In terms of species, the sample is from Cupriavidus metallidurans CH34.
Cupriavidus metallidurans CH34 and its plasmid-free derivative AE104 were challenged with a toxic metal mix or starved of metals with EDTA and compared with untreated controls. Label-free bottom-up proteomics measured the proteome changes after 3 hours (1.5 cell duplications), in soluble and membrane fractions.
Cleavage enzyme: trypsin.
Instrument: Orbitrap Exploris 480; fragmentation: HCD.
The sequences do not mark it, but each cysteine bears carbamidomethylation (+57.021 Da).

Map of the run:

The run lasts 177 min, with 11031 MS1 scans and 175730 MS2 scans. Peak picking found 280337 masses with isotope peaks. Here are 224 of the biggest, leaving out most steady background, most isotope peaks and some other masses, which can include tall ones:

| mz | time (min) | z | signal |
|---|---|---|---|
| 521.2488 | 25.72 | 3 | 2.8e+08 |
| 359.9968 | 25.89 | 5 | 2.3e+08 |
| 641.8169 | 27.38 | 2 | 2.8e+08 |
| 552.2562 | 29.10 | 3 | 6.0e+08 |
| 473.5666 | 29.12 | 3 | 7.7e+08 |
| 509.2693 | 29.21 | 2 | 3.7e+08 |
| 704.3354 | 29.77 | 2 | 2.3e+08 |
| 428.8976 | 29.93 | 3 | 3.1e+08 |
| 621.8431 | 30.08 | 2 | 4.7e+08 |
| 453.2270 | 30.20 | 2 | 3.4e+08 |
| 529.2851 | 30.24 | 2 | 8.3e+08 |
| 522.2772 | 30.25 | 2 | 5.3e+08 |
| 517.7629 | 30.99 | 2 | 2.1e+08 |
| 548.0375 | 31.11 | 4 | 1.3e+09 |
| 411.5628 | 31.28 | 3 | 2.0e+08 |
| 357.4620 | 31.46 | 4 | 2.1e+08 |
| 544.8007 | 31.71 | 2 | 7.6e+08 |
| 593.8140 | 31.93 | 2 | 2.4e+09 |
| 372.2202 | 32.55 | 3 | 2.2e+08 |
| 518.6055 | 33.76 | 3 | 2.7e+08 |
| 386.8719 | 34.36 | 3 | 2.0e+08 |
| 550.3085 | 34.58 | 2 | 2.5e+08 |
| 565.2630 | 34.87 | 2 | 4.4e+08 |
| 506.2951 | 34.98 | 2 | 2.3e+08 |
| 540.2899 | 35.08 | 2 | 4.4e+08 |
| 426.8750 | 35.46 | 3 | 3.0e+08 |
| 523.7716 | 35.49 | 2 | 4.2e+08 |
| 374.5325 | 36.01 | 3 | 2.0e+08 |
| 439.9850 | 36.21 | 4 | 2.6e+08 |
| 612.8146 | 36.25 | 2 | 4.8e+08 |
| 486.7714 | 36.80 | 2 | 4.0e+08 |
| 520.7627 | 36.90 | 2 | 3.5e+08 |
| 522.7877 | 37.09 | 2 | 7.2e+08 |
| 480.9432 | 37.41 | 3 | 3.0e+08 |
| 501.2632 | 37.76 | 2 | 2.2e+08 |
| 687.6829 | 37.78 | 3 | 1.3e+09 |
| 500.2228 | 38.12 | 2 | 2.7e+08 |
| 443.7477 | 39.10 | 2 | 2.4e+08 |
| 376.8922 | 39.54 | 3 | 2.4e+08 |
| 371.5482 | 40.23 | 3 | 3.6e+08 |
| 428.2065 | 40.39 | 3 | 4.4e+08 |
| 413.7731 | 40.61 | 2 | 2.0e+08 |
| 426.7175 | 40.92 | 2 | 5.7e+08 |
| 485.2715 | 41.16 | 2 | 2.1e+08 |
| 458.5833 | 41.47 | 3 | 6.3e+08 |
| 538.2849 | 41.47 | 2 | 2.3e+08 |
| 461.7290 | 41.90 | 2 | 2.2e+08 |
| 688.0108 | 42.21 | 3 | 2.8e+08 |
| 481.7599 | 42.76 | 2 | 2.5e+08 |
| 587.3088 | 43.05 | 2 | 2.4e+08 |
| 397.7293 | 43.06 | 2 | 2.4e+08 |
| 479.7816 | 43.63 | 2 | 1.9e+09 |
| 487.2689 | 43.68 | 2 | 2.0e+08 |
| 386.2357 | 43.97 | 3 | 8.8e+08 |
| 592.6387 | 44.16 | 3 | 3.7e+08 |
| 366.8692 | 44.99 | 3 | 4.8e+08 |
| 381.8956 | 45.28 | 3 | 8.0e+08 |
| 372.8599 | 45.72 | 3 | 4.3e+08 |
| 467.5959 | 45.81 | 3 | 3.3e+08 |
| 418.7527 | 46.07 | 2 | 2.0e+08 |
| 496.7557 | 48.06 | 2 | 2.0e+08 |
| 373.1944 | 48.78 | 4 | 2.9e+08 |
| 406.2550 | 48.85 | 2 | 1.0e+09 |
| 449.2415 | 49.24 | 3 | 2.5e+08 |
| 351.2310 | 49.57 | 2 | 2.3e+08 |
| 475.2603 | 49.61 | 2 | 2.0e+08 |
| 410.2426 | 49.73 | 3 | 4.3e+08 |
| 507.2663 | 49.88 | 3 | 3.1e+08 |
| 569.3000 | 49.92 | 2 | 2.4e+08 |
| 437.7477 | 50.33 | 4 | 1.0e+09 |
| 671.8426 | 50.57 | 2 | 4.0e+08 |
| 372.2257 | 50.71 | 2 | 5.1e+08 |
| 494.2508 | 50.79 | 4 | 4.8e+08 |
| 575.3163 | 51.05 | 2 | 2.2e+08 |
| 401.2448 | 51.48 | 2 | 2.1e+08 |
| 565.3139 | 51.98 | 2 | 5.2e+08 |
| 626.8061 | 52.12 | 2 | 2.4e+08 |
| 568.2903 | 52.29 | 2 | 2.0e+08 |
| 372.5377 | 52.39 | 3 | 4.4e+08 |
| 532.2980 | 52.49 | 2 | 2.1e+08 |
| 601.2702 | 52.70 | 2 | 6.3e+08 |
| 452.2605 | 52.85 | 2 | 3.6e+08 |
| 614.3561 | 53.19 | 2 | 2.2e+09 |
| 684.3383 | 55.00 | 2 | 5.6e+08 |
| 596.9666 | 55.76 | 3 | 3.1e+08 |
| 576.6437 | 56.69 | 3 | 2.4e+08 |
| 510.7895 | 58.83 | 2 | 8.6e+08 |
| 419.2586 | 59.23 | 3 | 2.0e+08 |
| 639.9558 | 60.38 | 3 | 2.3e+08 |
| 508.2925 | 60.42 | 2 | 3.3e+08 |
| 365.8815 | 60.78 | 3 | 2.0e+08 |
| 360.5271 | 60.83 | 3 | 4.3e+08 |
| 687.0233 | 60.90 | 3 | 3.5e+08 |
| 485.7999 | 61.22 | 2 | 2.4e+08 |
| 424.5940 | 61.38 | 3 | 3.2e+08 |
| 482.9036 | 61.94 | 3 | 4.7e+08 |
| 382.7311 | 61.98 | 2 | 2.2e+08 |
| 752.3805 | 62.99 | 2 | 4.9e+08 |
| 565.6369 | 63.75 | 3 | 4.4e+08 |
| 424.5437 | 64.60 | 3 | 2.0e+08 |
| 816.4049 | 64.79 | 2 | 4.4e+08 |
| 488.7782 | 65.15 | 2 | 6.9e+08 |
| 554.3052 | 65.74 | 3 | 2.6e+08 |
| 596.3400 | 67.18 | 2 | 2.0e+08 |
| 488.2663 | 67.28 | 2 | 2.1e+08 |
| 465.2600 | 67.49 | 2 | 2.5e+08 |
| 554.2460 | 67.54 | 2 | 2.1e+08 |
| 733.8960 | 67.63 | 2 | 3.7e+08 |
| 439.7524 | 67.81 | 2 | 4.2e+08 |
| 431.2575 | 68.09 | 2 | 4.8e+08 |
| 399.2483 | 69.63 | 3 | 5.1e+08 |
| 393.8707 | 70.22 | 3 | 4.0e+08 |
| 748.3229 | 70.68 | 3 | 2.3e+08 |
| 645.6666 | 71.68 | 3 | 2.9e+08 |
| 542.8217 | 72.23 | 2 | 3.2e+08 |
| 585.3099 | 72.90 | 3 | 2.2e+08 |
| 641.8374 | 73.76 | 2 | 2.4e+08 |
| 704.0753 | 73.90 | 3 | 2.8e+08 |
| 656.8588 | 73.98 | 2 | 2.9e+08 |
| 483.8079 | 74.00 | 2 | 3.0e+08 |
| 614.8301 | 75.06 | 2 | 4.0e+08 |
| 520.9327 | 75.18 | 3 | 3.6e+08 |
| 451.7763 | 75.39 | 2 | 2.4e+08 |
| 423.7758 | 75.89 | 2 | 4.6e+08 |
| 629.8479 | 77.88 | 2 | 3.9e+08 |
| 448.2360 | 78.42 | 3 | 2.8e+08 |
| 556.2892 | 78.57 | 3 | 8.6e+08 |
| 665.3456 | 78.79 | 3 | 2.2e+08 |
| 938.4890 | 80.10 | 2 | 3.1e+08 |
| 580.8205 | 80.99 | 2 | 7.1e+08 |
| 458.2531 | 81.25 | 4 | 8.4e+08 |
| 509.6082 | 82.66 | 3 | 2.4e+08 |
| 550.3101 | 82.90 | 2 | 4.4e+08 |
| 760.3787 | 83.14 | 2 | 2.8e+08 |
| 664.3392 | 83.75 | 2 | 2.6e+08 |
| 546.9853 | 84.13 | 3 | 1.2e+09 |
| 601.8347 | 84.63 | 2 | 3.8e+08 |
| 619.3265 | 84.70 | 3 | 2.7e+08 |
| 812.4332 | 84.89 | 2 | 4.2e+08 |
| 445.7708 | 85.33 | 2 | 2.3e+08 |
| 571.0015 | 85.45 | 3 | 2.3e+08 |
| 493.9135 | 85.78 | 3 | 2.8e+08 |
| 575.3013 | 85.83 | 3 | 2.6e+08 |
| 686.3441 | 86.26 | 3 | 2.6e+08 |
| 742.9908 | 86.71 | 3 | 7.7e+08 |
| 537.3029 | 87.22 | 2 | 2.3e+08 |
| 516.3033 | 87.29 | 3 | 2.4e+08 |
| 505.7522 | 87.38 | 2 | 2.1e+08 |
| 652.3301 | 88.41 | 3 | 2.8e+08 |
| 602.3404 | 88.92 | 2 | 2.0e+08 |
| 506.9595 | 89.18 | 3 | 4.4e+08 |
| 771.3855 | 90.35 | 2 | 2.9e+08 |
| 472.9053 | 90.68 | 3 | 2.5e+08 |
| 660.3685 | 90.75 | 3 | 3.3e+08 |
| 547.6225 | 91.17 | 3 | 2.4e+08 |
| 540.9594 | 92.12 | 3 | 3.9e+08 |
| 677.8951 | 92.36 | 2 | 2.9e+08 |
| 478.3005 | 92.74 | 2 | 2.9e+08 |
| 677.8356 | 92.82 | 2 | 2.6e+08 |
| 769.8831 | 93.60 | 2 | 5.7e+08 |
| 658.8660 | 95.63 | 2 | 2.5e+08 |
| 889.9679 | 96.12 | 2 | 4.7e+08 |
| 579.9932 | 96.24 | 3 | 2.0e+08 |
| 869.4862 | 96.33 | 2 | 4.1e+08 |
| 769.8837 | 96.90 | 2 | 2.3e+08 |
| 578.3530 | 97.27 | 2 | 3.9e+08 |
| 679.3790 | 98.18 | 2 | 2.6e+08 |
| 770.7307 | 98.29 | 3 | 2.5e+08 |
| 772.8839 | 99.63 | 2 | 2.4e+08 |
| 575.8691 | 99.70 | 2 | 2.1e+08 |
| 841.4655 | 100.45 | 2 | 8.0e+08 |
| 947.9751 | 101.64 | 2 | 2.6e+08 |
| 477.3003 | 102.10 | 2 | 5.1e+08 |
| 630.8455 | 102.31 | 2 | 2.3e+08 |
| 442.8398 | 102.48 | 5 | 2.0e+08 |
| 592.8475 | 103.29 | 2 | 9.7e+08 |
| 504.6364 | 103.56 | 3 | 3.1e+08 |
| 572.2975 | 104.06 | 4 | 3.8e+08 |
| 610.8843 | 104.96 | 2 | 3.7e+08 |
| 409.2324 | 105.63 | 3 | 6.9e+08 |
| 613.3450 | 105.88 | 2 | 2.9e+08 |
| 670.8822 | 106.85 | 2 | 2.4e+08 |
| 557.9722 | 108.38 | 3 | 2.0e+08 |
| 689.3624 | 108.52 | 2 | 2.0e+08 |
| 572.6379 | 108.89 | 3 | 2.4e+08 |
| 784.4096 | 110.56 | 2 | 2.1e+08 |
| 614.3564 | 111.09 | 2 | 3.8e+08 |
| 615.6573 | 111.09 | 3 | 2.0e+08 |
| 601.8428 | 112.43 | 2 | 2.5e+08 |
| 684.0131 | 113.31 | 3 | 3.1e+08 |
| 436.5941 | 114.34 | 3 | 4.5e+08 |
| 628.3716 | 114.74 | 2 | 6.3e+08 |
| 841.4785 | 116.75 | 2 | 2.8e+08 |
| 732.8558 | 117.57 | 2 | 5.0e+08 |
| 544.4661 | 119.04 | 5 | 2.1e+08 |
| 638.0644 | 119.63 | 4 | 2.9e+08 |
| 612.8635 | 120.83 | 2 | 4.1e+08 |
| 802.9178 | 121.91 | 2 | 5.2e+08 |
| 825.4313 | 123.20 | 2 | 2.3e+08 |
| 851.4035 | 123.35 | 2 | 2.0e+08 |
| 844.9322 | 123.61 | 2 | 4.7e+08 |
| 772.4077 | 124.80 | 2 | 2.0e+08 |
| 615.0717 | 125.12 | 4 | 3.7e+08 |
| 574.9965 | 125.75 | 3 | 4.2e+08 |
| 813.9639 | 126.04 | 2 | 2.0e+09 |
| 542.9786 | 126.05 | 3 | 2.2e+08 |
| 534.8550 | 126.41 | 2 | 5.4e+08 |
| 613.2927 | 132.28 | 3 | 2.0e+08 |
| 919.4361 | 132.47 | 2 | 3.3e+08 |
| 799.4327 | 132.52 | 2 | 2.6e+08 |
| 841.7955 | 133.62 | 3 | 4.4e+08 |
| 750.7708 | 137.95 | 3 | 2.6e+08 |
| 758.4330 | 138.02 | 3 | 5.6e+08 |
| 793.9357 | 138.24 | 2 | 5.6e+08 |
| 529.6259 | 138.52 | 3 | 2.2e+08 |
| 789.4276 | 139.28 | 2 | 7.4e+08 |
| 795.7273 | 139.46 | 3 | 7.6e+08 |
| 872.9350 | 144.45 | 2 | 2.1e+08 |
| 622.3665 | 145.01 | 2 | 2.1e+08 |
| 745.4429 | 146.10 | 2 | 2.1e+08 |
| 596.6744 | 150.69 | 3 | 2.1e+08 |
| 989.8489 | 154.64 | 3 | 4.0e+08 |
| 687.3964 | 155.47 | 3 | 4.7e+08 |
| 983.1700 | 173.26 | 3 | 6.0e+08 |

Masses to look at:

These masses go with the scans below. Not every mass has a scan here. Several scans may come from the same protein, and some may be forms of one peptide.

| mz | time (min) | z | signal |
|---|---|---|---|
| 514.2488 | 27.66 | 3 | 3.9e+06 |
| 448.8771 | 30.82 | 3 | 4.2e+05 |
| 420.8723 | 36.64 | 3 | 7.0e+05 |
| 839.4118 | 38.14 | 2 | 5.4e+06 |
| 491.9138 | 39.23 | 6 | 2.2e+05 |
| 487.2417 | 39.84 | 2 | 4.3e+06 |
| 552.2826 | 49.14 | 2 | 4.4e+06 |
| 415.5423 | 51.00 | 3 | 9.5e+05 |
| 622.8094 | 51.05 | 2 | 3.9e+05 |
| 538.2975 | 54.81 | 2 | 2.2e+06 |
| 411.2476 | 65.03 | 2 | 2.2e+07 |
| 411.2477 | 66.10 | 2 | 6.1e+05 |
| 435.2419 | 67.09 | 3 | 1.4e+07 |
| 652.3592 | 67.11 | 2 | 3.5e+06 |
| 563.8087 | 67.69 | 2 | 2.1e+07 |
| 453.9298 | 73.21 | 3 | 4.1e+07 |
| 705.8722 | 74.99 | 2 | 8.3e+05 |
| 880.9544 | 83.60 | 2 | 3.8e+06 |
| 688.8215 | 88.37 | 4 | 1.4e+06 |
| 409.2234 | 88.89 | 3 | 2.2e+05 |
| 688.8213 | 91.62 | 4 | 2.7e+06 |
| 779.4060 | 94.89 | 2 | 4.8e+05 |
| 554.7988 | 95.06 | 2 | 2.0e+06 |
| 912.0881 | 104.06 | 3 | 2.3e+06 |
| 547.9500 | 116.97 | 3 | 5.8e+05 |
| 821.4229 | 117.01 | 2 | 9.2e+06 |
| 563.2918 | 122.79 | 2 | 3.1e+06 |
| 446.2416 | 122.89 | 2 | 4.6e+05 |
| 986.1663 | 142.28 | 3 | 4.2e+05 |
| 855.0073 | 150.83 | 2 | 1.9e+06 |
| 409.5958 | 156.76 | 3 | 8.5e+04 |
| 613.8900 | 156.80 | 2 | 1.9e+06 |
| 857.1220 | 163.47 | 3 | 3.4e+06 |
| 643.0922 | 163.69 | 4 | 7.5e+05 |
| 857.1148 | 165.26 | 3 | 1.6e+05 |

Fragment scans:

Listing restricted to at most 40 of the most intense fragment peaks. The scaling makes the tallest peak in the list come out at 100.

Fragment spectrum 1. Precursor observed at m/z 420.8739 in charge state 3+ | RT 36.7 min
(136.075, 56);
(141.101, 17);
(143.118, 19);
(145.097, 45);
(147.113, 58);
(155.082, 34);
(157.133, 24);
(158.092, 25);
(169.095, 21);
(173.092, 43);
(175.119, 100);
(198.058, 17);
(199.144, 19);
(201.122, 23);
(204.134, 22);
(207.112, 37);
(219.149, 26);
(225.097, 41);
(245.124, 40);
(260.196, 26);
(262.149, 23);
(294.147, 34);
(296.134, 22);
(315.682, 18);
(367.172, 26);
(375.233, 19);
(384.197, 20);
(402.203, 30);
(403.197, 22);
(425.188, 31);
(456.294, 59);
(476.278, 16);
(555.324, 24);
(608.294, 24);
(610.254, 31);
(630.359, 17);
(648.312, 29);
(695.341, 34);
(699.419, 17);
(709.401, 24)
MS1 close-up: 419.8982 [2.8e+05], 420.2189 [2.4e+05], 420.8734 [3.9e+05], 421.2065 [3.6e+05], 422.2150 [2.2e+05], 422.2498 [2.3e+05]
Sequence: SHAAQDLIMM(+15.99)K [fairly high, 90%]; or SHAAQDLIM(+15.99)MK [very low, 5%]
Localization is not certain.
Peaks accounted for under the best match: y1 +K = 147.11; y2 +M(+15.99) = 294.15; y3 +M = 425.19; b2 +SH = 225.10; b3 +A = 296.13; b4 +A = 367.17; b6 +QD = 610.25

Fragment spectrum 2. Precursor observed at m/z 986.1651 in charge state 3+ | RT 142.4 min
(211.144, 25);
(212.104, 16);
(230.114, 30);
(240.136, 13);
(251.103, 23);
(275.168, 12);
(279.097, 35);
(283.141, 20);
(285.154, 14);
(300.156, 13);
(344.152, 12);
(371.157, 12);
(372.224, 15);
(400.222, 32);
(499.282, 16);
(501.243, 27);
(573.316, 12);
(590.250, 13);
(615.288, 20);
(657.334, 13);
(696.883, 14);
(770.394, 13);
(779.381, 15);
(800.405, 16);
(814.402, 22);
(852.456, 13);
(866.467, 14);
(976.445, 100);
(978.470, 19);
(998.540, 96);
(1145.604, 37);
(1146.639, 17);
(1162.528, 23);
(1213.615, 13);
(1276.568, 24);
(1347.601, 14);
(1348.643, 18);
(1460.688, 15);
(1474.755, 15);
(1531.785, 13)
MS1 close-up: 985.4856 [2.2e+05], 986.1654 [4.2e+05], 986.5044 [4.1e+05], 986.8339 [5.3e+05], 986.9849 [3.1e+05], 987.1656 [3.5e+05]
Sequence: AASAVVLDAQTGEVLALANWPTYNPNDR [fairly high, 90%]
Peaks accounted for: y4 = 501.24; y5 +N = 615.29; y8 +PTY = 976.45; y9 +W = 1162.53; y10 +N = 1276.57; y11 +A = 1347.60; y12 +L = 1460.69; b3 +AAS = 230.11; b5 +AV = 400.22; b6 +V = 499.28; b13 = 1213.62; y14-17^2 = 814.40; b3-18 = 212.10; b4-18 = 283.14; a5 = 372.22; internal-LDA = 300.16

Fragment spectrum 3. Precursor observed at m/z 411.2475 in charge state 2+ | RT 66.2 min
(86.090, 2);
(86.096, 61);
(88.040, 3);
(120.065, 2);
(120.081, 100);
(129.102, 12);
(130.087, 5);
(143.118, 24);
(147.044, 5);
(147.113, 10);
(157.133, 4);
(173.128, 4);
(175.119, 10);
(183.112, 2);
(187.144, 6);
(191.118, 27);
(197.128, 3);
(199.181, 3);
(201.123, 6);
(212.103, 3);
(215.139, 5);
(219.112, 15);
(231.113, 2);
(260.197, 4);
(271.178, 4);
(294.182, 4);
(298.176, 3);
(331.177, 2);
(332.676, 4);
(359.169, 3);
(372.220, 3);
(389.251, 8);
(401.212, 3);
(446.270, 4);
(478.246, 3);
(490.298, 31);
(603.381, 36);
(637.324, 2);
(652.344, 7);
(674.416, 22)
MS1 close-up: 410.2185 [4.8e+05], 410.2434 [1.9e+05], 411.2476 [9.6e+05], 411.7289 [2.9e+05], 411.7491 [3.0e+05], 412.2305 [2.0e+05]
Sequence: FAITTLR [high, 99%]
Peaks accounted for: y1 +R = 175.12; y3 +TL = 389.25; y4 +T = 490.30; y5 +I = 603.38; y6 +A = 674.42; b2 +FA = 219.11; y2-17 = 271.18; y3-17 = 372.22; a2 = 191.12; internal-IT-28 = 187.14; internal-IT-18 = 197.13; internal-IT = 215.14; imm L/I = 86.10; imm F = 120.08

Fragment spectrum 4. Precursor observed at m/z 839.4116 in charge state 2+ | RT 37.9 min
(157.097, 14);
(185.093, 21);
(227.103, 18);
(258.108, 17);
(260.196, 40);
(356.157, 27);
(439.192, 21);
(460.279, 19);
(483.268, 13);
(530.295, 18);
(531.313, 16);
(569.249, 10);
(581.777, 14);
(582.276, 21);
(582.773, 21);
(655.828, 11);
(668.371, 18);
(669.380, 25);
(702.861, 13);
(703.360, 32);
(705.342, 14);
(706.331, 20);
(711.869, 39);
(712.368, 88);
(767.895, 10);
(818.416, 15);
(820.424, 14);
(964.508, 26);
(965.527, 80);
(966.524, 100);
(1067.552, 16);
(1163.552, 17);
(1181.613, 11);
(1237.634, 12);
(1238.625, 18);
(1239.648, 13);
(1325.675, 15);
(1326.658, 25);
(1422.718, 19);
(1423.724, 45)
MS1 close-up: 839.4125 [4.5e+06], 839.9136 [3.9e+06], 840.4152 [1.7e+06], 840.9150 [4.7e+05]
Sequence: unassigned

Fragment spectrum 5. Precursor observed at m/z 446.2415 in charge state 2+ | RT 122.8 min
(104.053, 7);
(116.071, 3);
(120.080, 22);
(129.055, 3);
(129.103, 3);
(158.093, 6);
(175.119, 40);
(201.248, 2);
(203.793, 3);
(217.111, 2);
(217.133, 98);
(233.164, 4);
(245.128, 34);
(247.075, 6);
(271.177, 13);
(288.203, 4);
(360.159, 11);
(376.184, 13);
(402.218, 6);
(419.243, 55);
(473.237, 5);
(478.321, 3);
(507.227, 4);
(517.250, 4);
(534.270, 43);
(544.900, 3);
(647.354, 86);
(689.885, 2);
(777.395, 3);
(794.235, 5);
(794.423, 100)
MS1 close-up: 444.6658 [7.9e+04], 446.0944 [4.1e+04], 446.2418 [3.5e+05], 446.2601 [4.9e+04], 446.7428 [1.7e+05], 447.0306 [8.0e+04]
Sequence: PFLDMLR [high, 99%]
Peaks accounted for: y1 +R = 175.12; y2 +L = 288.20; y3 +M = 419.24; y4 +D = 534.27; y5 +L = 647.35; y6 +F = 794.42; b2 +PF = 245.13; b4 +LD = 473.24; y1-17 = 158.09; y2-17 = 271.18; y3-17 = 402.22; y6-17 = 777.40; a2 = 217.13; internal-DM = 247.08; internal-LDM = 360.16; internal-FLD = 376.18; internal-FLDM = 507.23; imm M = 104.05; imm F = 120.08

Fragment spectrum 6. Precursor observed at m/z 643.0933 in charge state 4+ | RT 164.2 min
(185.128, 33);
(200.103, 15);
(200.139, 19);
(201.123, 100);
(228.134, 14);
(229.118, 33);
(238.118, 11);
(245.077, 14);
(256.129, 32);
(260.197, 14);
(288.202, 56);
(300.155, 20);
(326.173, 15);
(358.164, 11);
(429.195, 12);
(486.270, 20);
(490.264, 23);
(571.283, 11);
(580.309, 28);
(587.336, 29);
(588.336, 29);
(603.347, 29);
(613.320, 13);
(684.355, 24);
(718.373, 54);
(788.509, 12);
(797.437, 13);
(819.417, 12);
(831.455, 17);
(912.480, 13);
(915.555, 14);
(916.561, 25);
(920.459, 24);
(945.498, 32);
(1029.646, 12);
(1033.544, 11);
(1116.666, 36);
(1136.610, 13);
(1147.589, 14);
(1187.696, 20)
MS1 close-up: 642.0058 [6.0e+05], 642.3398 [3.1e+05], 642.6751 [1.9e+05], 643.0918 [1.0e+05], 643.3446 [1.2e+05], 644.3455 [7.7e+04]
Sequence: ALDELAALAAQVSNASVNIDLSDLR [high, 99%]
Peaks accounted for: y2 +LR = 288.20; y4 +SD = 490.26; y5 +L = 603.35; y6 +D = 718.37; y7 +I = 831.46; y8 +N = 945.50; b2 +AL = 185.13; b3 +D = 300.16; b4 +E = 429.20; b6 +LA = 613.32; b7 +A = 684.36; b8 +L = 797.44

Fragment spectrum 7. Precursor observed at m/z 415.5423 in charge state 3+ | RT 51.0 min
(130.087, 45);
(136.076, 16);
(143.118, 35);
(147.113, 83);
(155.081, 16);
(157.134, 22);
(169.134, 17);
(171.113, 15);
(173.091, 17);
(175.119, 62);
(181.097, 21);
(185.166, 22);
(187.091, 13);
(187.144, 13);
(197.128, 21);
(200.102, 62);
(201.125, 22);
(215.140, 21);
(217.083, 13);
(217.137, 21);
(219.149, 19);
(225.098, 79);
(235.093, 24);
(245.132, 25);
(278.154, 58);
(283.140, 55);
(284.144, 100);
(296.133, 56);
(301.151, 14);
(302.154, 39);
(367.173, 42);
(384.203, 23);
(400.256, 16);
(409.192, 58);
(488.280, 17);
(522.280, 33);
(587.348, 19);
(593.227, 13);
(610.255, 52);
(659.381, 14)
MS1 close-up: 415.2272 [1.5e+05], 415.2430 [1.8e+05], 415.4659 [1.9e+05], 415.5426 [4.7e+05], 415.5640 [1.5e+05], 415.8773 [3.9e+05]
Against scan 1, this peptide measures about 15.99 Da lighter. Recurring here: that scan's b2, b3, b4, b6 and y1. Moved by the same mass: scan 1's y2 to 278.15, y3 to 409.19.
Sequence: SHAAQDLIMMK [high, 99%]
Peaks accounted for: y1 +K = 147.11; y2 +M = 278.15; y3 +M = 409.19; y4 +I = 522.28; b2 +SH = 225.10; b3 +A = 296.13; b4 +A = 367.17; b6 +QD = 610.26; y1-17 = 130.09; b6-17 = 593.23

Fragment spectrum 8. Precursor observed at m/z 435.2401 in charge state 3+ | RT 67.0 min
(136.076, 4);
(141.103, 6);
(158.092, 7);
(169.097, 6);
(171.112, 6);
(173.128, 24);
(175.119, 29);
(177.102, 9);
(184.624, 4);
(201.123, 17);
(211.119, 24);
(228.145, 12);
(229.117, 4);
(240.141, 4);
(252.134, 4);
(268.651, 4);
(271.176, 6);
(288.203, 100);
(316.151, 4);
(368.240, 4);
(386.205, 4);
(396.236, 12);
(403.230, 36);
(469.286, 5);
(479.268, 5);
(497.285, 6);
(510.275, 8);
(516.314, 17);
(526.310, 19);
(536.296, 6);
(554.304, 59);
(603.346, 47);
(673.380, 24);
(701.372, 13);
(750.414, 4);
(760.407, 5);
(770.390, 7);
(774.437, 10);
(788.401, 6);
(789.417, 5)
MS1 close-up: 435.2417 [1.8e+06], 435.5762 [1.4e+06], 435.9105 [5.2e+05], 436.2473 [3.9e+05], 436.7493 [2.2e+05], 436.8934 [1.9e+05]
Sequence: ARPATGFSLDLR [high, 99%]
Peaks accounted for: y1 +R = 175.12; y2 +L = 288.20; y3 +D = 403.23; y4 +L = 516.31; y5 +S = 603.35; y6 +F = 750.41; b2 +AR = 228.15; b4 +PA = 396.24; b5 +T = 497.29; b6 +G = 554.30; b7 +F = 701.37; b8 +S = 788.40; y1-17 = 158.09; y2-17 = 271.18; y3-17 = 386.21; y7-18 = 789.42; b2-17 = 211.12; b5-18 = 479.27; b5-18^2 = 240.14; b6-18 = 536.30; b6-18^2 = 268.65; b8-18 = 770.39; a4 = 368.24; a5 = 469.29; a6 = 526.31; a7 = 673.38; a8 = 760.41; internal-PA-28 = 141.10; internal-PA = 169.10; internal-SL-28 = 173.13; internal-SL = 201.12; internal-LD = 229.12; internal-SLD = 316.15

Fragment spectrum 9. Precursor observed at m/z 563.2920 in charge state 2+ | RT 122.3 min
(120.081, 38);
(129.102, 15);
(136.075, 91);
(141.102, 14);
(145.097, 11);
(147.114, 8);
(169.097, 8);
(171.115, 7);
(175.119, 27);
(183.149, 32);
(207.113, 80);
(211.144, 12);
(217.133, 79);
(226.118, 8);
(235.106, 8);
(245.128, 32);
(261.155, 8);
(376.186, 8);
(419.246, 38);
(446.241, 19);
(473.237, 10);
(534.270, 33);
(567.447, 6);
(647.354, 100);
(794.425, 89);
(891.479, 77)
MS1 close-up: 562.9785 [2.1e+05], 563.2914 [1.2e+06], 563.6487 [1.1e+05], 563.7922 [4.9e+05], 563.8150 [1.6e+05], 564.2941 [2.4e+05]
Relative to scan 5, this peptide measures about 234.10 Da heavier. Shared peaks include scan 5's y1, y3, y4, y5 and y6.
Sequence: AYPFLDMLR [high, 99%]
Peaks accounted for: y1 +R = 175.12; y3 +ML = 419.25; y4 +D = 534.27; y5 +L = 647.35; y6 +F = 794.43; y7 +P = 891.48; y7^2 = 446.24; b2 +AY = 235.11; a2 = 207.11; internal-PF-28 = 217.13; internal-PF = 245.13; internal-FLD = 376.19; internal-PFLD = 473.24; imm F = 120.08; imm Y = 136.08

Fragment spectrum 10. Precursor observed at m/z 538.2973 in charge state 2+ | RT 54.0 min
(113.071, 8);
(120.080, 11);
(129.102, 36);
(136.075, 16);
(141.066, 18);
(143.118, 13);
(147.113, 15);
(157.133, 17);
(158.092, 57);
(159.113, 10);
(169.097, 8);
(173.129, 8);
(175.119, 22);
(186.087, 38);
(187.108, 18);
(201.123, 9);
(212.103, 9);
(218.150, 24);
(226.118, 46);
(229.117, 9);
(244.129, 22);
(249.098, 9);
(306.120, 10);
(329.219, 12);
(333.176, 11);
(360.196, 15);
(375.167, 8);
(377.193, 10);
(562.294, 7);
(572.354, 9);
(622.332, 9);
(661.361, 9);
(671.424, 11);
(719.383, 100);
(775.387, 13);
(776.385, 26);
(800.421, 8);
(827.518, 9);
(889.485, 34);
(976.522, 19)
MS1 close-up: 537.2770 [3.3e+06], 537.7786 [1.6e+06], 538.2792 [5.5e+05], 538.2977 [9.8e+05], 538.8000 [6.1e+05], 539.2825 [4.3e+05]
Sequence: VSGLPNYVAR [high, 99%]
Peaks accounted for: y1 +R = 175.12; y5 = 622.33; y6 +P = 719.38; y6^2 = 360.20; y8 +GL = 889.49; y9 +S = 976.52; b2 +VS = 187.11; b3 +G = 244.13; y1-17 = 158.09; b2-18 = 169.10; b3-18 = 226.12; a2 = 159.11; internal-PN = 212.10; internal-PNY = 375.17; imm Y = 136.08

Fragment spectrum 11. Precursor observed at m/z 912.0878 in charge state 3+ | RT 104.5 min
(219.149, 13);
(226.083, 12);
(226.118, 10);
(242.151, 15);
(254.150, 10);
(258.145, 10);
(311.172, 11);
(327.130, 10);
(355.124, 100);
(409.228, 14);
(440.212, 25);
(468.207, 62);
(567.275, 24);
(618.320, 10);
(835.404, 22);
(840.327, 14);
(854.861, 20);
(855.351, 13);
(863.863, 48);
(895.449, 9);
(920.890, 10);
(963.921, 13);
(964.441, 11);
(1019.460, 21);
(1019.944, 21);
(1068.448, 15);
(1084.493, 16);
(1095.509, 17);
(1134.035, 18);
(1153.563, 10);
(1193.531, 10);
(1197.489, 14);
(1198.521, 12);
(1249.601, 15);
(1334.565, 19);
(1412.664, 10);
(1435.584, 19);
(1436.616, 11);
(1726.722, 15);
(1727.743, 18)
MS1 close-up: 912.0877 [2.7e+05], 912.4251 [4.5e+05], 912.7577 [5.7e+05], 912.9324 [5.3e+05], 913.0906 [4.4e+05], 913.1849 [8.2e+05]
Sequence: AN(-17.03)GEIVIQSLPGHTHELDEFNCDR [medium, 70%]
Peaks accounted for: y6 = 840.33; y8 +LD = 1068.45; y9 +E = 1197.49; y11 +TH = 1435.58; y14 +PGH = 1726.72; y14^2 = 863.86; y16^2 +SL = 963.92; y18^2 +IQ = 1084.49; y19^2 +V = 1134.04; b3 +AN(-17.03)G = 226.08; b4 +E = 355.12; b5 +I = 468.21; b6 +V = 567.28; b9 +IQS = 895.45; y14-18^2 = 854.86; y14-17^2 = 855.35; a4 = 327.13; a5 = 440.21; internal-IQ = 242.15

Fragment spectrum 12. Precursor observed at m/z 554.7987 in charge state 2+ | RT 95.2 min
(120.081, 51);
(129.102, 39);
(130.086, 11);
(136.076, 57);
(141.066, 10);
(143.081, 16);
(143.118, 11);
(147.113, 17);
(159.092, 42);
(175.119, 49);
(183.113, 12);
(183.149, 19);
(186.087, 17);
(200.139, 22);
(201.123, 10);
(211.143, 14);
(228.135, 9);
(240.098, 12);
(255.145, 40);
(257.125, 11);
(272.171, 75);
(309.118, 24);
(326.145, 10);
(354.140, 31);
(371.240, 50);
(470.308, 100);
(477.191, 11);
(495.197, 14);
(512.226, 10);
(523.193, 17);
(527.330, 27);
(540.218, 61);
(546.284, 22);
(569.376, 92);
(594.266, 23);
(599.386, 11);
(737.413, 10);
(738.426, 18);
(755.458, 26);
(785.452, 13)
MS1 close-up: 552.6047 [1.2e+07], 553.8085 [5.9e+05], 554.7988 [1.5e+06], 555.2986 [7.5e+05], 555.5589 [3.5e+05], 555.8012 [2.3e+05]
Sequence: (-17.03)-QGANWVVVPR [high, 99%]
Peaks accounted for: y1 +R = 175.12; y2 +P = 272.17; y3 +V = 371.24; y4 +V = 470.31; y5 +V = 569.38; y6 +W = 755.46; b3 +(-17.03)-QGA = 240.10; b4 +N = 354.14; b5 +W = 540.22; y2-17 = 255.15; y6-17 = 738.43; b5-17 = 523.19; a2 = 141.07; a4 = 326.15; a5 = 512.23; parent-17^2 = 546.28; internal-AN = 186.09; imm W = 159.09

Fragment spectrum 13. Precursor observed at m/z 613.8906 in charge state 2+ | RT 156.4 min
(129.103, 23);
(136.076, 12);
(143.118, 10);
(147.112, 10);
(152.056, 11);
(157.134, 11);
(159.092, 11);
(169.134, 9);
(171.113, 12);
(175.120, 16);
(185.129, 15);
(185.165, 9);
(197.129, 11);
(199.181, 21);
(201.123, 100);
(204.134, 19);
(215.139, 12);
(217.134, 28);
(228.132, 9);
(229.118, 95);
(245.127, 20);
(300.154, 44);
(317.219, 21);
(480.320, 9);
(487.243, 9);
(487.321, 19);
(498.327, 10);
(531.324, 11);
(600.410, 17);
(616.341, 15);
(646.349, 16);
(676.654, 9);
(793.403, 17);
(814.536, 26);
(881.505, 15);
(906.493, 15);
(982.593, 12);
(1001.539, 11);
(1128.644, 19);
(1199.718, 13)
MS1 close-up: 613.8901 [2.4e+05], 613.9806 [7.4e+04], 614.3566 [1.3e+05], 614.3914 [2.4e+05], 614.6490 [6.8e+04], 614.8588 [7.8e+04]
Sequence: DLAITLLGIIGK [high, 99%]
Peaks accounted for: y1 +K = 147.11; y2 +G = 204.13; y3 +I = 317.22; y5 +GI = 487.32; y6 +L = 600.41; y8 +TL = 814.54; b2 +DL = 229.12; b3 +A = 300.15; y1-18 = 129.10; a2 = 201.12; internal-LG-28 = 143.12; internal-LA-28 = 157.13; internal-LG = 171.11; internal-LA = 185.13; internal-IT-18 = 197.13; internal-IT = 215.14

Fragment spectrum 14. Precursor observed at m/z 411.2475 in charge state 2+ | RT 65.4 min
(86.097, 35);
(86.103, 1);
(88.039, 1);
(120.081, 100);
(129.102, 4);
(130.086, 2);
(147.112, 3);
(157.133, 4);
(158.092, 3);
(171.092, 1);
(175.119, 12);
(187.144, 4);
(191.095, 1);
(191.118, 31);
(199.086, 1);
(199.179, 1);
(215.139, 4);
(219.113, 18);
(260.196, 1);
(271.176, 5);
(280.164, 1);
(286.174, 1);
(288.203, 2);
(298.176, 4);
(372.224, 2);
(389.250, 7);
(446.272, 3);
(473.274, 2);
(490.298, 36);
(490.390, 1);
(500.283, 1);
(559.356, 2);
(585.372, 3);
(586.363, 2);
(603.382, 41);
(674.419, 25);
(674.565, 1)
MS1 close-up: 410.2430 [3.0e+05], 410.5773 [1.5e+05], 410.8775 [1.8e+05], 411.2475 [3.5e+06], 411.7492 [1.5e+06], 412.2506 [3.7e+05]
The same precursor as scan 3. Shared peaks include scan 3's b2, y1, y3, y4, y5 and y6.
Sequence: FAITTLR [high, 99%]
Peaks accounted for: y1 +R = 175.12; y2 +L = 288.20; y3 +T = 389.25; y4 +T = 490.30; y5 +I = 603.38; y6 +A = 674.42; b2 +FA = 219.11; y1-17 = 158.09; y2-17 = 271.18; y3-17 = 372.22; y4-17 = 473.27; y5-18 = 585.37; a2 = 191.12; internal-IT-28 = 187.14; internal-IT = 215.14; internal-AIT = 286.17; imm L/I = 86.10; imm F = 120.08

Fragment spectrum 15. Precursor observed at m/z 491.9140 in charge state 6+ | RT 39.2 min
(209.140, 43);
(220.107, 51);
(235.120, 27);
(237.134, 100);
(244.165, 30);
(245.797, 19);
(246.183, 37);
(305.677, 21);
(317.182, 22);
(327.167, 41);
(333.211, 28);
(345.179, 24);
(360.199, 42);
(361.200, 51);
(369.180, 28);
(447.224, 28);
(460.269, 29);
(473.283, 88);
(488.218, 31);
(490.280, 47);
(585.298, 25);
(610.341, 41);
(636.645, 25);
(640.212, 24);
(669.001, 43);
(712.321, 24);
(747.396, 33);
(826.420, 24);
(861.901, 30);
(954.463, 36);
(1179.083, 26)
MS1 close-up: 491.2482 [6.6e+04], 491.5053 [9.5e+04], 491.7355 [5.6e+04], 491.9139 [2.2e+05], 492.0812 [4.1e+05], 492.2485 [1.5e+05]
Sequence: VHPAEATVHPGKDDEREEEPLHLGQR [fairly high, 90%]
Peaks accounted for: y3 +GQR = 360.20; y4 +L = 473.28; y5 +H = 610.34; y5^2 = 305.68; y8^3 +EPL = 317.18; y14^2 = 861.90; y16^2 +GK = 954.46; y16^3 = 636.65; y17^3 +P = 669.00; b2 +VH = 237.13; a2 = 209.14; internal-HP = 235.12; internal-PAEA = 369.18

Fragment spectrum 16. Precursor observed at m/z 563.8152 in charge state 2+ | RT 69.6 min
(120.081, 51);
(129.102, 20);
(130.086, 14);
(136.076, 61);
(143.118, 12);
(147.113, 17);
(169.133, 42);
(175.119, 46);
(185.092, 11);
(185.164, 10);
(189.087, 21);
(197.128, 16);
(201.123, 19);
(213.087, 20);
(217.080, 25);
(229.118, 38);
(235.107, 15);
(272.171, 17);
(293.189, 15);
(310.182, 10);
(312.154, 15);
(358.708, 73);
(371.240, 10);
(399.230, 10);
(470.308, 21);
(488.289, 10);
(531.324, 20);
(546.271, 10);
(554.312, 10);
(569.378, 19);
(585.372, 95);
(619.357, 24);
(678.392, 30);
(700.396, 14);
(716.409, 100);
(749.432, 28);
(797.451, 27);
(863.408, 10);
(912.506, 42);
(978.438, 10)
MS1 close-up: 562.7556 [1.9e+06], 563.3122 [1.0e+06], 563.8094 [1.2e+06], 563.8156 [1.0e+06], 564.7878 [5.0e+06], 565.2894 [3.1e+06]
Sequence: QGANWVVVPR picked at isotope +1 [medium, 80%]
Peaks accounted for: y1 +R = 175.12; y2 +P = 272.17; y3 +V = 371.24; y4 +V = 470.31; y5 +V = 569.38

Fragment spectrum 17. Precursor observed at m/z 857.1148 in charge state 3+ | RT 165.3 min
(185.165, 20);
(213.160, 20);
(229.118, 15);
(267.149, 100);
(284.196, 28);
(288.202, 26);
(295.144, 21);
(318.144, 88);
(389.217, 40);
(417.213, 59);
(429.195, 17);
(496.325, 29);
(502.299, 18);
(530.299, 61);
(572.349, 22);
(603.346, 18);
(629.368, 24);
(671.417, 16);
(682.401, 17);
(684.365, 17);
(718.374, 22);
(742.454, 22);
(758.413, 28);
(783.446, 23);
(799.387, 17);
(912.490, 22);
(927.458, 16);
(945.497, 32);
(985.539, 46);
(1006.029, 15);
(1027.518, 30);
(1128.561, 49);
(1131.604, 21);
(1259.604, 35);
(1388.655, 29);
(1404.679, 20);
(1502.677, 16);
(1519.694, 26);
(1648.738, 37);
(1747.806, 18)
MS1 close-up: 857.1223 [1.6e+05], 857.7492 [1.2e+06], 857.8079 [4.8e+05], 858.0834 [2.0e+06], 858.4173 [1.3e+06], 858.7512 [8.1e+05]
Same neutral mass as scan 6, in a different charge state. Recurring here: that scan's b4, b7, y2, y5, y6 and y8.
Sequence: ALDELAALAAQVSNASVNIDLSDLR [fairly high, 90%]
Peaks accounted for: y2 +LR = 288.20; y5 +LSD = 603.35; y6 +D = 718.37; y8 +NI = 945.50; y10 +SV = 1131.60; b4 = 429.20; b7 +LAA = 684.37; y20-17^2 = 1006.03
Likely interfering peptide: FFPGYVLVEMEMTDETWHLVK (3+), giving b2 = 295.14; y4 = 496.33; y5 = 682.40; y6 = 783.45; y7 = 912.49; y8 = 1027.52; y9 = 1128.56; y10 = 1259.60; y11 = 1388.66; y12 = 1519.69; y13 = 1648.74; y14 = 1747.81

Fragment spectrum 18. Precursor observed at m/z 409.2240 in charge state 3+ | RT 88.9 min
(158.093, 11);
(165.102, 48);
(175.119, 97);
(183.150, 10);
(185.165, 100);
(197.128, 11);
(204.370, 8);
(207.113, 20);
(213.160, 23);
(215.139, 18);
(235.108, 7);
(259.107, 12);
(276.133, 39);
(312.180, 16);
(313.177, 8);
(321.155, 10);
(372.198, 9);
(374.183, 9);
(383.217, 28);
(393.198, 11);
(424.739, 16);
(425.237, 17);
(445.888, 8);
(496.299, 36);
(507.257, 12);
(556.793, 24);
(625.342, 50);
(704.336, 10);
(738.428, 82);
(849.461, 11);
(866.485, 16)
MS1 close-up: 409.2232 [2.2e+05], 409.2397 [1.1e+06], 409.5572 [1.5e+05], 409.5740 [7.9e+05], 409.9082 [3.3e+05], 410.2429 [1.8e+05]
Sequence: no reliable match

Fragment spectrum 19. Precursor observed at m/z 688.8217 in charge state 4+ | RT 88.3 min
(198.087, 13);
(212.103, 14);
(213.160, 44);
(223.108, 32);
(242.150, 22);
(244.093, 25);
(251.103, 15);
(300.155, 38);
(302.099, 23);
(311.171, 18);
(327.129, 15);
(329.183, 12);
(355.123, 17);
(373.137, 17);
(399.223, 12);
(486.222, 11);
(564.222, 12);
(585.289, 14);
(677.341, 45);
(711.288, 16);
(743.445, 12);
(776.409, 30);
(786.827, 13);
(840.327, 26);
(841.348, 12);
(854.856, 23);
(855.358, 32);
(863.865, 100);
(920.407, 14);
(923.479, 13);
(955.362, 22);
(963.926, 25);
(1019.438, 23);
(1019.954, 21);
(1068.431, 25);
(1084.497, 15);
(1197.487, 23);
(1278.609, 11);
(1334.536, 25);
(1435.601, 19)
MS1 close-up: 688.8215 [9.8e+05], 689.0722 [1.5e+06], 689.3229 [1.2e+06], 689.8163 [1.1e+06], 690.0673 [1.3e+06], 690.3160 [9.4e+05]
Sequence: AN(+0.98)GEIVIQSLPGHTHELDEFNCDR [fairly high, 95%]
Peaks accounted for: y4 = 564.22; y5 +F = 711.29; y6 +E = 840.33; y7 +D = 955.36; y8 +L = 1068.43; y9 +E = 1197.49; y10 +H = 1334.54; y11 +T = 1435.60; y12^2 +H = 786.83; y14^2 +PG = 863.87; y15^2 +L = 920.41; y16^2 +S = 963.93; y18^2 +IQ = 1084.50; b3 +AN(+0.98)G = 244.09; b4 +E = 373.14; b5 +I = 486.22; b6 +V = 585.29; y14-18^2 = 854.86; y14-17^2 = 855.36; y17-17^2 = 1019.44; b4-18 = 355.12; internal-IV = 213.16; internal-IQ = 242.15; internal-GEI = 300.16; internal-N(+0.98)GE = 302.10; internal-IQS-18 = 311.17; internal-IQS = 329.18; internal-GEIV = 399.22

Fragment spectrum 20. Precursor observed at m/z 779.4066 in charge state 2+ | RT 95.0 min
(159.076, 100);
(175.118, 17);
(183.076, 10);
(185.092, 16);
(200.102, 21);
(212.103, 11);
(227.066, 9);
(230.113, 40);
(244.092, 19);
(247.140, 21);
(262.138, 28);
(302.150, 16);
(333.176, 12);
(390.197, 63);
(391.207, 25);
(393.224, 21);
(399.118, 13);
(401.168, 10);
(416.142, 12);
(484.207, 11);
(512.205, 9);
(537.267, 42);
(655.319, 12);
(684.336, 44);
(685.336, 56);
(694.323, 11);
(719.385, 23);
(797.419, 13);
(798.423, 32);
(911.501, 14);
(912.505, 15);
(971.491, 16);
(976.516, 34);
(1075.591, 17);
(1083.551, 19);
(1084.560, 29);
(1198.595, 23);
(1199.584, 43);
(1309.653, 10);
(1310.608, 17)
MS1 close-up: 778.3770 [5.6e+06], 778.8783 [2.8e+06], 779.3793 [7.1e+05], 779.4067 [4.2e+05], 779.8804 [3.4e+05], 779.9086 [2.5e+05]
Against scan 10, this peptide measures about 482.22 Da heavier. Recurring here: that scan's y1, y6 and y9.
Sequence: FTAYVSGLPNYVAR [medium, 80%]
Peaks accounted for: y1 +R = 175.12; y6 = 719.39; y9 +SGL = 976.52; y10 +V = 1075.59; b3-18 = 302.15

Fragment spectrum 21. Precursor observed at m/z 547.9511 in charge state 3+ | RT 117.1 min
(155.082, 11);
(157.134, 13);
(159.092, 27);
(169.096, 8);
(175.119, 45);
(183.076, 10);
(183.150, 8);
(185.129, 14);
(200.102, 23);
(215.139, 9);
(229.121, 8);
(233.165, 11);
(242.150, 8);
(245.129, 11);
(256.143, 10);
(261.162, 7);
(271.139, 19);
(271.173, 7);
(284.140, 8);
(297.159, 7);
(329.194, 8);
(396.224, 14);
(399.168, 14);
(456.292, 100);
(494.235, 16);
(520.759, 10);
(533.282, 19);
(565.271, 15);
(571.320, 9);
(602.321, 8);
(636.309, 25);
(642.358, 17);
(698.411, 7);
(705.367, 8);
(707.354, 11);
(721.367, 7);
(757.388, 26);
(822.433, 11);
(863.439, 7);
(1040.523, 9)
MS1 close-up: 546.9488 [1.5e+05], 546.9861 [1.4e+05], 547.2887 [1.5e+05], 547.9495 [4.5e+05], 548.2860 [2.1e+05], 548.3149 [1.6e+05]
Sequence: AQAIFAPWDADPALR [high, 99%]
Peaks accounted for: y1 +R = 175.12; y4 +PAL = 456.29; y5 +D = 571.32; y6 +A = 642.36; y7 +D = 757.39; y9 +PW = 1040.52; y9^2 = 520.76; b2 +AQ = 200.10; b3 +A = 271.14; b6 +IFA = 602.32; y2-17 = 271.17; b2-17 = 183.08; internal-AI-28 = 157.13; internal-AP = 169.10; internal-AI = 185.13; internal-PW-28 = 256.14; internal-PW = 284.14; internal-PWD = 399.17; imm W = 159.09

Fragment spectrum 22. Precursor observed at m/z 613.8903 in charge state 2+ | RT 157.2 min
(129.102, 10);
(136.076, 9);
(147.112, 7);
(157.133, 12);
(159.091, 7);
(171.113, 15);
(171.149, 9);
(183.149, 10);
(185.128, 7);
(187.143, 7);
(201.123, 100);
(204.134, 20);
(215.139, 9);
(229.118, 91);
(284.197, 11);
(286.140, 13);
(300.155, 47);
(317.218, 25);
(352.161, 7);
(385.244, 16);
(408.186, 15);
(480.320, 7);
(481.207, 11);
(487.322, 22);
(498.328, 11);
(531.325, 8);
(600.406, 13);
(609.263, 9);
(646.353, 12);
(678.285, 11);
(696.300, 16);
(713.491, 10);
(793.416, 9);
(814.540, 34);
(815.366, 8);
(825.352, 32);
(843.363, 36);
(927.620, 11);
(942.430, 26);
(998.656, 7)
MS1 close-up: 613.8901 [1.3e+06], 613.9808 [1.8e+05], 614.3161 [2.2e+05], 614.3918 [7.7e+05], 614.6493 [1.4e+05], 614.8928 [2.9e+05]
Same precursor as scan 13. Shared peaks include scan 13's b2, b3, y1, y2, y3, y5, y6 and y8.
Sequence: DLAITLLGIIGK [high, 99%]
Peaks accounted for: y1 +K = 147.11; y2 +G = 204.13; y3 +I = 317.22; y5 +GI = 487.32; y6 +L = 600.41; y7 +L = 713.49; y8 +T = 814.54; y9 +I = 927.62; y10 +A = 998.66; b2 +DL = 229.12; b3 +A = 300.16; y1-18 = 129.10; a2 = 201.12; internal-LA-28 = 157.13; internal-LG = 171.11; internal-LA = 185.13; internal-IT-28 = 187.14; internal-IT = 215.14; internal-LLG = 284.20; internal-TLLG = 385.24

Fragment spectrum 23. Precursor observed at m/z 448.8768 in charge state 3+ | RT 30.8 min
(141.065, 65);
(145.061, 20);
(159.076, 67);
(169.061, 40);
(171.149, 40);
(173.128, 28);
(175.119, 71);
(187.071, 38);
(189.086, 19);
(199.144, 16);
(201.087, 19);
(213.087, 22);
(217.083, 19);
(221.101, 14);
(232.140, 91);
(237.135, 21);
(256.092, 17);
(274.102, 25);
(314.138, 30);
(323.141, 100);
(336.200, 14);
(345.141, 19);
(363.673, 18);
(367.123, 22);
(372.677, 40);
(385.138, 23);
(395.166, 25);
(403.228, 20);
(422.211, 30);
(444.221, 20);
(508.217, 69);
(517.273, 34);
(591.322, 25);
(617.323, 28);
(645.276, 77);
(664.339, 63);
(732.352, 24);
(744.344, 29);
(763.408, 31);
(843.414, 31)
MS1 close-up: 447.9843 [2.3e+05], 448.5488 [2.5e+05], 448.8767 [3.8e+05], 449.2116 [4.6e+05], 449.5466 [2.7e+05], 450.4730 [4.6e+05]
Sequence: EGDTVVVHSMDR [high, 99%]
Peaks accounted for: y1 +R = 175.12; y4 +SMD = 508.22; y5 +H = 645.28; y5^2 = 323.14; y6 +V = 744.34; y6^2 = 372.68; y7 +V = 843.41; y7^2 = 422.21; b2 +EG = 187.07; y5-18^2 = 314.14; y6-18^2 = 363.67; b2-18 = 169.06; b4-18 = 385.14; a2 = 159.08; a3 = 274.10; internal-VV-28 = 171.15; internal-DT-28 = 189.09; internal-VV = 199.14; internal-DT = 217.08; internal-VH = 237.14; internal-VVH = 336.20

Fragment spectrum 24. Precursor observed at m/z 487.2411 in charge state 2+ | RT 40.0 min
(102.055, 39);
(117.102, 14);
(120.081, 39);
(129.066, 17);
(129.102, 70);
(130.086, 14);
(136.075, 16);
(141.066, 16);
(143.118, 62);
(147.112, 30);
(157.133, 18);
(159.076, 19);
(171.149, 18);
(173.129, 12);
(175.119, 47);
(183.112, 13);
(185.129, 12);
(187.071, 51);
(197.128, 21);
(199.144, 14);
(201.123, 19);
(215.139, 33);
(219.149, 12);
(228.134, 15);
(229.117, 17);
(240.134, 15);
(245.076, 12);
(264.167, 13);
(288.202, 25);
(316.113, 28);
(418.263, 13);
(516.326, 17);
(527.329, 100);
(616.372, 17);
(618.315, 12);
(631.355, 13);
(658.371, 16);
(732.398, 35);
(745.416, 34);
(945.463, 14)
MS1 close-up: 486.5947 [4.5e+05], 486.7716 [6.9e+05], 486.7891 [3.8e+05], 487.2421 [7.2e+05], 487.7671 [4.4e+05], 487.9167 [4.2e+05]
Sequence: ADEMPAAIR [high, 99%]
Peaks accounted for: y1 +R = 175.12; y2 +I = 288.20; y5 +PAA = 527.33; y5^2 = 264.17; y6 +M = 658.37; b2 +AD = 187.07; b3 +E = 316.11; a2 = 159.08; internal-PAA = 240.13; imm E = 102.06

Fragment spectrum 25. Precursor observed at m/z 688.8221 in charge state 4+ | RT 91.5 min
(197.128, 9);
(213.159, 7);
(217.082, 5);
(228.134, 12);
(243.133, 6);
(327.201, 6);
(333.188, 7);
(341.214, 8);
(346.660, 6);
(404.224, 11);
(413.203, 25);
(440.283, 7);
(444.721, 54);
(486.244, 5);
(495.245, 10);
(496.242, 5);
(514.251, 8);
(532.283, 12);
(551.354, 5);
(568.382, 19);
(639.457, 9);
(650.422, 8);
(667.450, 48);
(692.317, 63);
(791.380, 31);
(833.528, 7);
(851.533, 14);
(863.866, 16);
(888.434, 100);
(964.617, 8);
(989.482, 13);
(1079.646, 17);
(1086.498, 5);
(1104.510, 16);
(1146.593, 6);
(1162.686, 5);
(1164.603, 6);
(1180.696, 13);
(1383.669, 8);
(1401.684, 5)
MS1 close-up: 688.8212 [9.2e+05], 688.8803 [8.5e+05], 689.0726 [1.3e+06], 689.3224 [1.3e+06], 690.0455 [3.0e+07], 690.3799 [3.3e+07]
Sequence: no peptide assigned

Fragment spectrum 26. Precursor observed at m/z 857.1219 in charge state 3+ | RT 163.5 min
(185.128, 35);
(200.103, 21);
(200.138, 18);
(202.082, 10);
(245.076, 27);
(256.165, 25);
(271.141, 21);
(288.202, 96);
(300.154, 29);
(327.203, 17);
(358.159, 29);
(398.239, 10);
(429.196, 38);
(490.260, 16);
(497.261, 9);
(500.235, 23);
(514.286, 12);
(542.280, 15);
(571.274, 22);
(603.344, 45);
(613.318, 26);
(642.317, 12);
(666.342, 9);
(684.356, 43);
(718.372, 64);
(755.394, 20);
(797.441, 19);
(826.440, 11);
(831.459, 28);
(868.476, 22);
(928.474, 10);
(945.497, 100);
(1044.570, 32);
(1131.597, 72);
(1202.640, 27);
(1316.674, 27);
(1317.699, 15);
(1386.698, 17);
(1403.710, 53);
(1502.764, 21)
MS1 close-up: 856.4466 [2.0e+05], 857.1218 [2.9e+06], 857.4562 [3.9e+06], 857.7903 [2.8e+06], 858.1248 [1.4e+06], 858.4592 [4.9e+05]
The same neutral mass as scan 6, in a different charge state. The peaks in common include scan 6's b7, b8, y2, y4, y5, y6, y7 and y8.
Sequence: ALDELAALAAQVSNASVNIDLSDLR [high, 99%]
Peaks accounted for: y2 +LR = 288.20; y4 +SD = 490.26; y5 +L = 603.34; y6 +D = 718.37; y7 +I = 831.46; y8 +N = 945.50; y9 +V = 1044.57; y10 +S = 1131.60; y11 +A = 1202.64; y12 +N = 1316.67; y13 +S = 1403.71; y14 +V = 1502.76; b2 +AL = 185.13; b3 +D = 300.15; b4 +E = 429.20; b5 +L = 542.28; b6 +A = 613.32; b7 +A = 684.36; b8 +L = 797.44; b9 +A = 868.48; y8-17 = 928.47; y13-17 = 1386.70; b7-18 = 666.34; a5 = 514.29; internal-AQ = 200.10; internal-SN = 202.08; internal-DE = 245.08; internal-LAA = 256.17; internal-AAQ = 271.14; internal-VNI = 327.20; internal-LDE = 358.16

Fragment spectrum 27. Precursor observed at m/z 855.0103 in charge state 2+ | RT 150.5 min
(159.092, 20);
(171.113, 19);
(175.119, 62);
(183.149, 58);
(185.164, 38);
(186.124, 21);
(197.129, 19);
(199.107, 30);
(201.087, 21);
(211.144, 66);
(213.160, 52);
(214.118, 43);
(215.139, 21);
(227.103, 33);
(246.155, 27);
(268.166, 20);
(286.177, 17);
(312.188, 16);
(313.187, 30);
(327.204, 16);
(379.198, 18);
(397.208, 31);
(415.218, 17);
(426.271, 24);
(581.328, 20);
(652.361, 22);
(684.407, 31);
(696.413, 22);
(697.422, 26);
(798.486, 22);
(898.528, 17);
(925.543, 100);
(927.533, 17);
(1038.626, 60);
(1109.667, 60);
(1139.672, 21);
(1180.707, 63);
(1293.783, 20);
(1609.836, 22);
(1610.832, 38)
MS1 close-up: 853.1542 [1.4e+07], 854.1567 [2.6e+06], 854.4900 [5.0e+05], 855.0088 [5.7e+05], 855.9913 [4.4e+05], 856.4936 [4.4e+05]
Sequence: none found

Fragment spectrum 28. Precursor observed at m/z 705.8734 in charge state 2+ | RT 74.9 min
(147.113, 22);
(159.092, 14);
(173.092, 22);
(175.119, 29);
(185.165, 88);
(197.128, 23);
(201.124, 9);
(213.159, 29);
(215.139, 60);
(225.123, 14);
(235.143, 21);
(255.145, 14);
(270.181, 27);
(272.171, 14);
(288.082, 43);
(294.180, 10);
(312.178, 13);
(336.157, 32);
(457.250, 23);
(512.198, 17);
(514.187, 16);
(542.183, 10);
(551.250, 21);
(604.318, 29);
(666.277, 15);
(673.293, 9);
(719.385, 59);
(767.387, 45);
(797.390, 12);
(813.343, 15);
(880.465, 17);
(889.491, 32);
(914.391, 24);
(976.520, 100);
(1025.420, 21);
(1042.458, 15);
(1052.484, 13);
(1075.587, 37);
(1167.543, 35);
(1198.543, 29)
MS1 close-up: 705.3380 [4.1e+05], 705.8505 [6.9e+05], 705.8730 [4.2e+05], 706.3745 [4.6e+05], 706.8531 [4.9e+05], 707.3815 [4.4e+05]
Compared with scan 10, the neutral mass is about 335.15 Da heavier. The peaks in common include scan 10's y1, y6, y8 and y9.
Sequence: TAYVSGLPNYVAR [high, 99%]
Peaks accounted for: y1 +R = 175.12; y6 = 719.39; y8 +GL = 889.49; y9 +S = 976.52; y10 +V = 1075.59; b2 +TA = 173.09; b3 +Y = 336.16

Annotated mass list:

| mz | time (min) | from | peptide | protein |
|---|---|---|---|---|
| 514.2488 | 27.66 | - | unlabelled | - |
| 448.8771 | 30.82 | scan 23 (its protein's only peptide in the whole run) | EGDTVVVHSMDR | tnpR (rests on one peptide) |
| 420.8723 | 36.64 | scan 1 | SHAAQDLIMM(+15.99)K (site uncertain) | DUF1840 domain-containing protein (Q1LS95) |
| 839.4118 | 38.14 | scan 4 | unlabelled | - |
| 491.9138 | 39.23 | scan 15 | VHPAEATVHPGKDDEREEEPLHLGQR | DUF1840 domain-containing protein (Q1LS95) |
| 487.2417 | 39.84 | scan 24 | ADEMPAAIR | DUF1840 domain-containing protein (Q1LS95) |
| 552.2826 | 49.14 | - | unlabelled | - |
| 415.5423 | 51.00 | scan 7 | SHAAQDLIMMK | DUF1840 domain-containing protein (Q1LS95) |
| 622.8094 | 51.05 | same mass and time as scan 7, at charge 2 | SHAAQDLIMMK | DUF1840 domain-containing protein (Q1LS95) |
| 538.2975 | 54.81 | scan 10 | VSGLPNYVAR | hisZ |
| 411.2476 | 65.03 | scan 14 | FAITTLR | hisZ |
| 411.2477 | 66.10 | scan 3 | FAITTLR | hisZ |
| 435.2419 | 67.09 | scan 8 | ARPATGFSLDLR | hisZ |
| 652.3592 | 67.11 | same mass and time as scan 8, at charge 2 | ARPATGFSLDLR | hisZ |
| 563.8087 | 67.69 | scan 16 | QGANWVVVPR picked at isotope +1 (uncertain) | hisZ, if the peptide is right |
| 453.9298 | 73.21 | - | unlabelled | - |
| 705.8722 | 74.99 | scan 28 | TAYVSGLPNYVAR | hisZ |
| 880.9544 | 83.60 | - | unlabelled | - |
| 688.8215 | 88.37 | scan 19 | AN(+0.98)GEIVIQSLPGHTHELDEFNCDR | hisZ |
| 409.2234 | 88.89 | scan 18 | unlabelled | - |
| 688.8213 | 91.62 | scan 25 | unlabelled | - |
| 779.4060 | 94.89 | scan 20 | FTAYVSGLPNYVAR (uncertain) | hisZ, if the peptide is right |
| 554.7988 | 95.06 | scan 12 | (-17.03)-QGANWVVVPR | hisZ |
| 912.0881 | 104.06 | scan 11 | AN(-17.03)GEIVIQSLPGHTHELDEFNCDR (uncertain) | hisZ, if the peptide is right |
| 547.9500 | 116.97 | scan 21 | AQAIFAPWDADPALR | hisZ |
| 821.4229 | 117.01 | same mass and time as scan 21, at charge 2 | AQAIFAPWDADPALR | hisZ |
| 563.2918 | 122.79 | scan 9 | AYPFLDMLR | DUF1840 domain-containing protein (Q1LS95) |
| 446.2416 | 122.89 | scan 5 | PFLDMLR | DUF1840 domain-containing protein (Q1LS95) |
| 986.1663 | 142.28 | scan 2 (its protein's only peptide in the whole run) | AASAVVLDAQTGEVLALANWPTYNPNDR | ftsI (rests on one peptide) |
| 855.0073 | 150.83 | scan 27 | unlabelled | - |
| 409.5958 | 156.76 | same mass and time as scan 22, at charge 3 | DLAITLLGIIGK | DUF1840 domain-containing protein (Q1LS95) |
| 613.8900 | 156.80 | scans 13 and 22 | DLAITLLGIIGK | DUF1840 domain-containing protein (Q1LS95) |
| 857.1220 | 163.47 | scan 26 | ALDELAALAAQVSNASVNIDLSDLR | hisZ |
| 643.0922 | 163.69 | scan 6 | ALDELAALAAQVSNASVNIDLSDLR | hisZ |
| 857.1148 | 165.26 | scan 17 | ALDELAALAAQVSNASVNIDLSDLR | hisZ |

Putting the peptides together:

- Scans 1, 5, 7, 9, 13, 15, 22 and 24: 6 peptides of DUF1840 domain-containing protein (Rmet_0095, Q1LS95). These scans cover residues 7-29, 39-47 and 59-93 of its 106 residues.
- Scans 3, 6, 8, 10, 12, 14, 17, 19, 21, 26 and 28: 8 peptides of ATP phosphoribosyltransferase regulatory subunit (hisZ, Q1LLK0). These scans cover residues 240-264, 275-287, 301-312, 324-369 and 374-383 of its 383 residues. Scans 11, 16 and 20 may belong here too.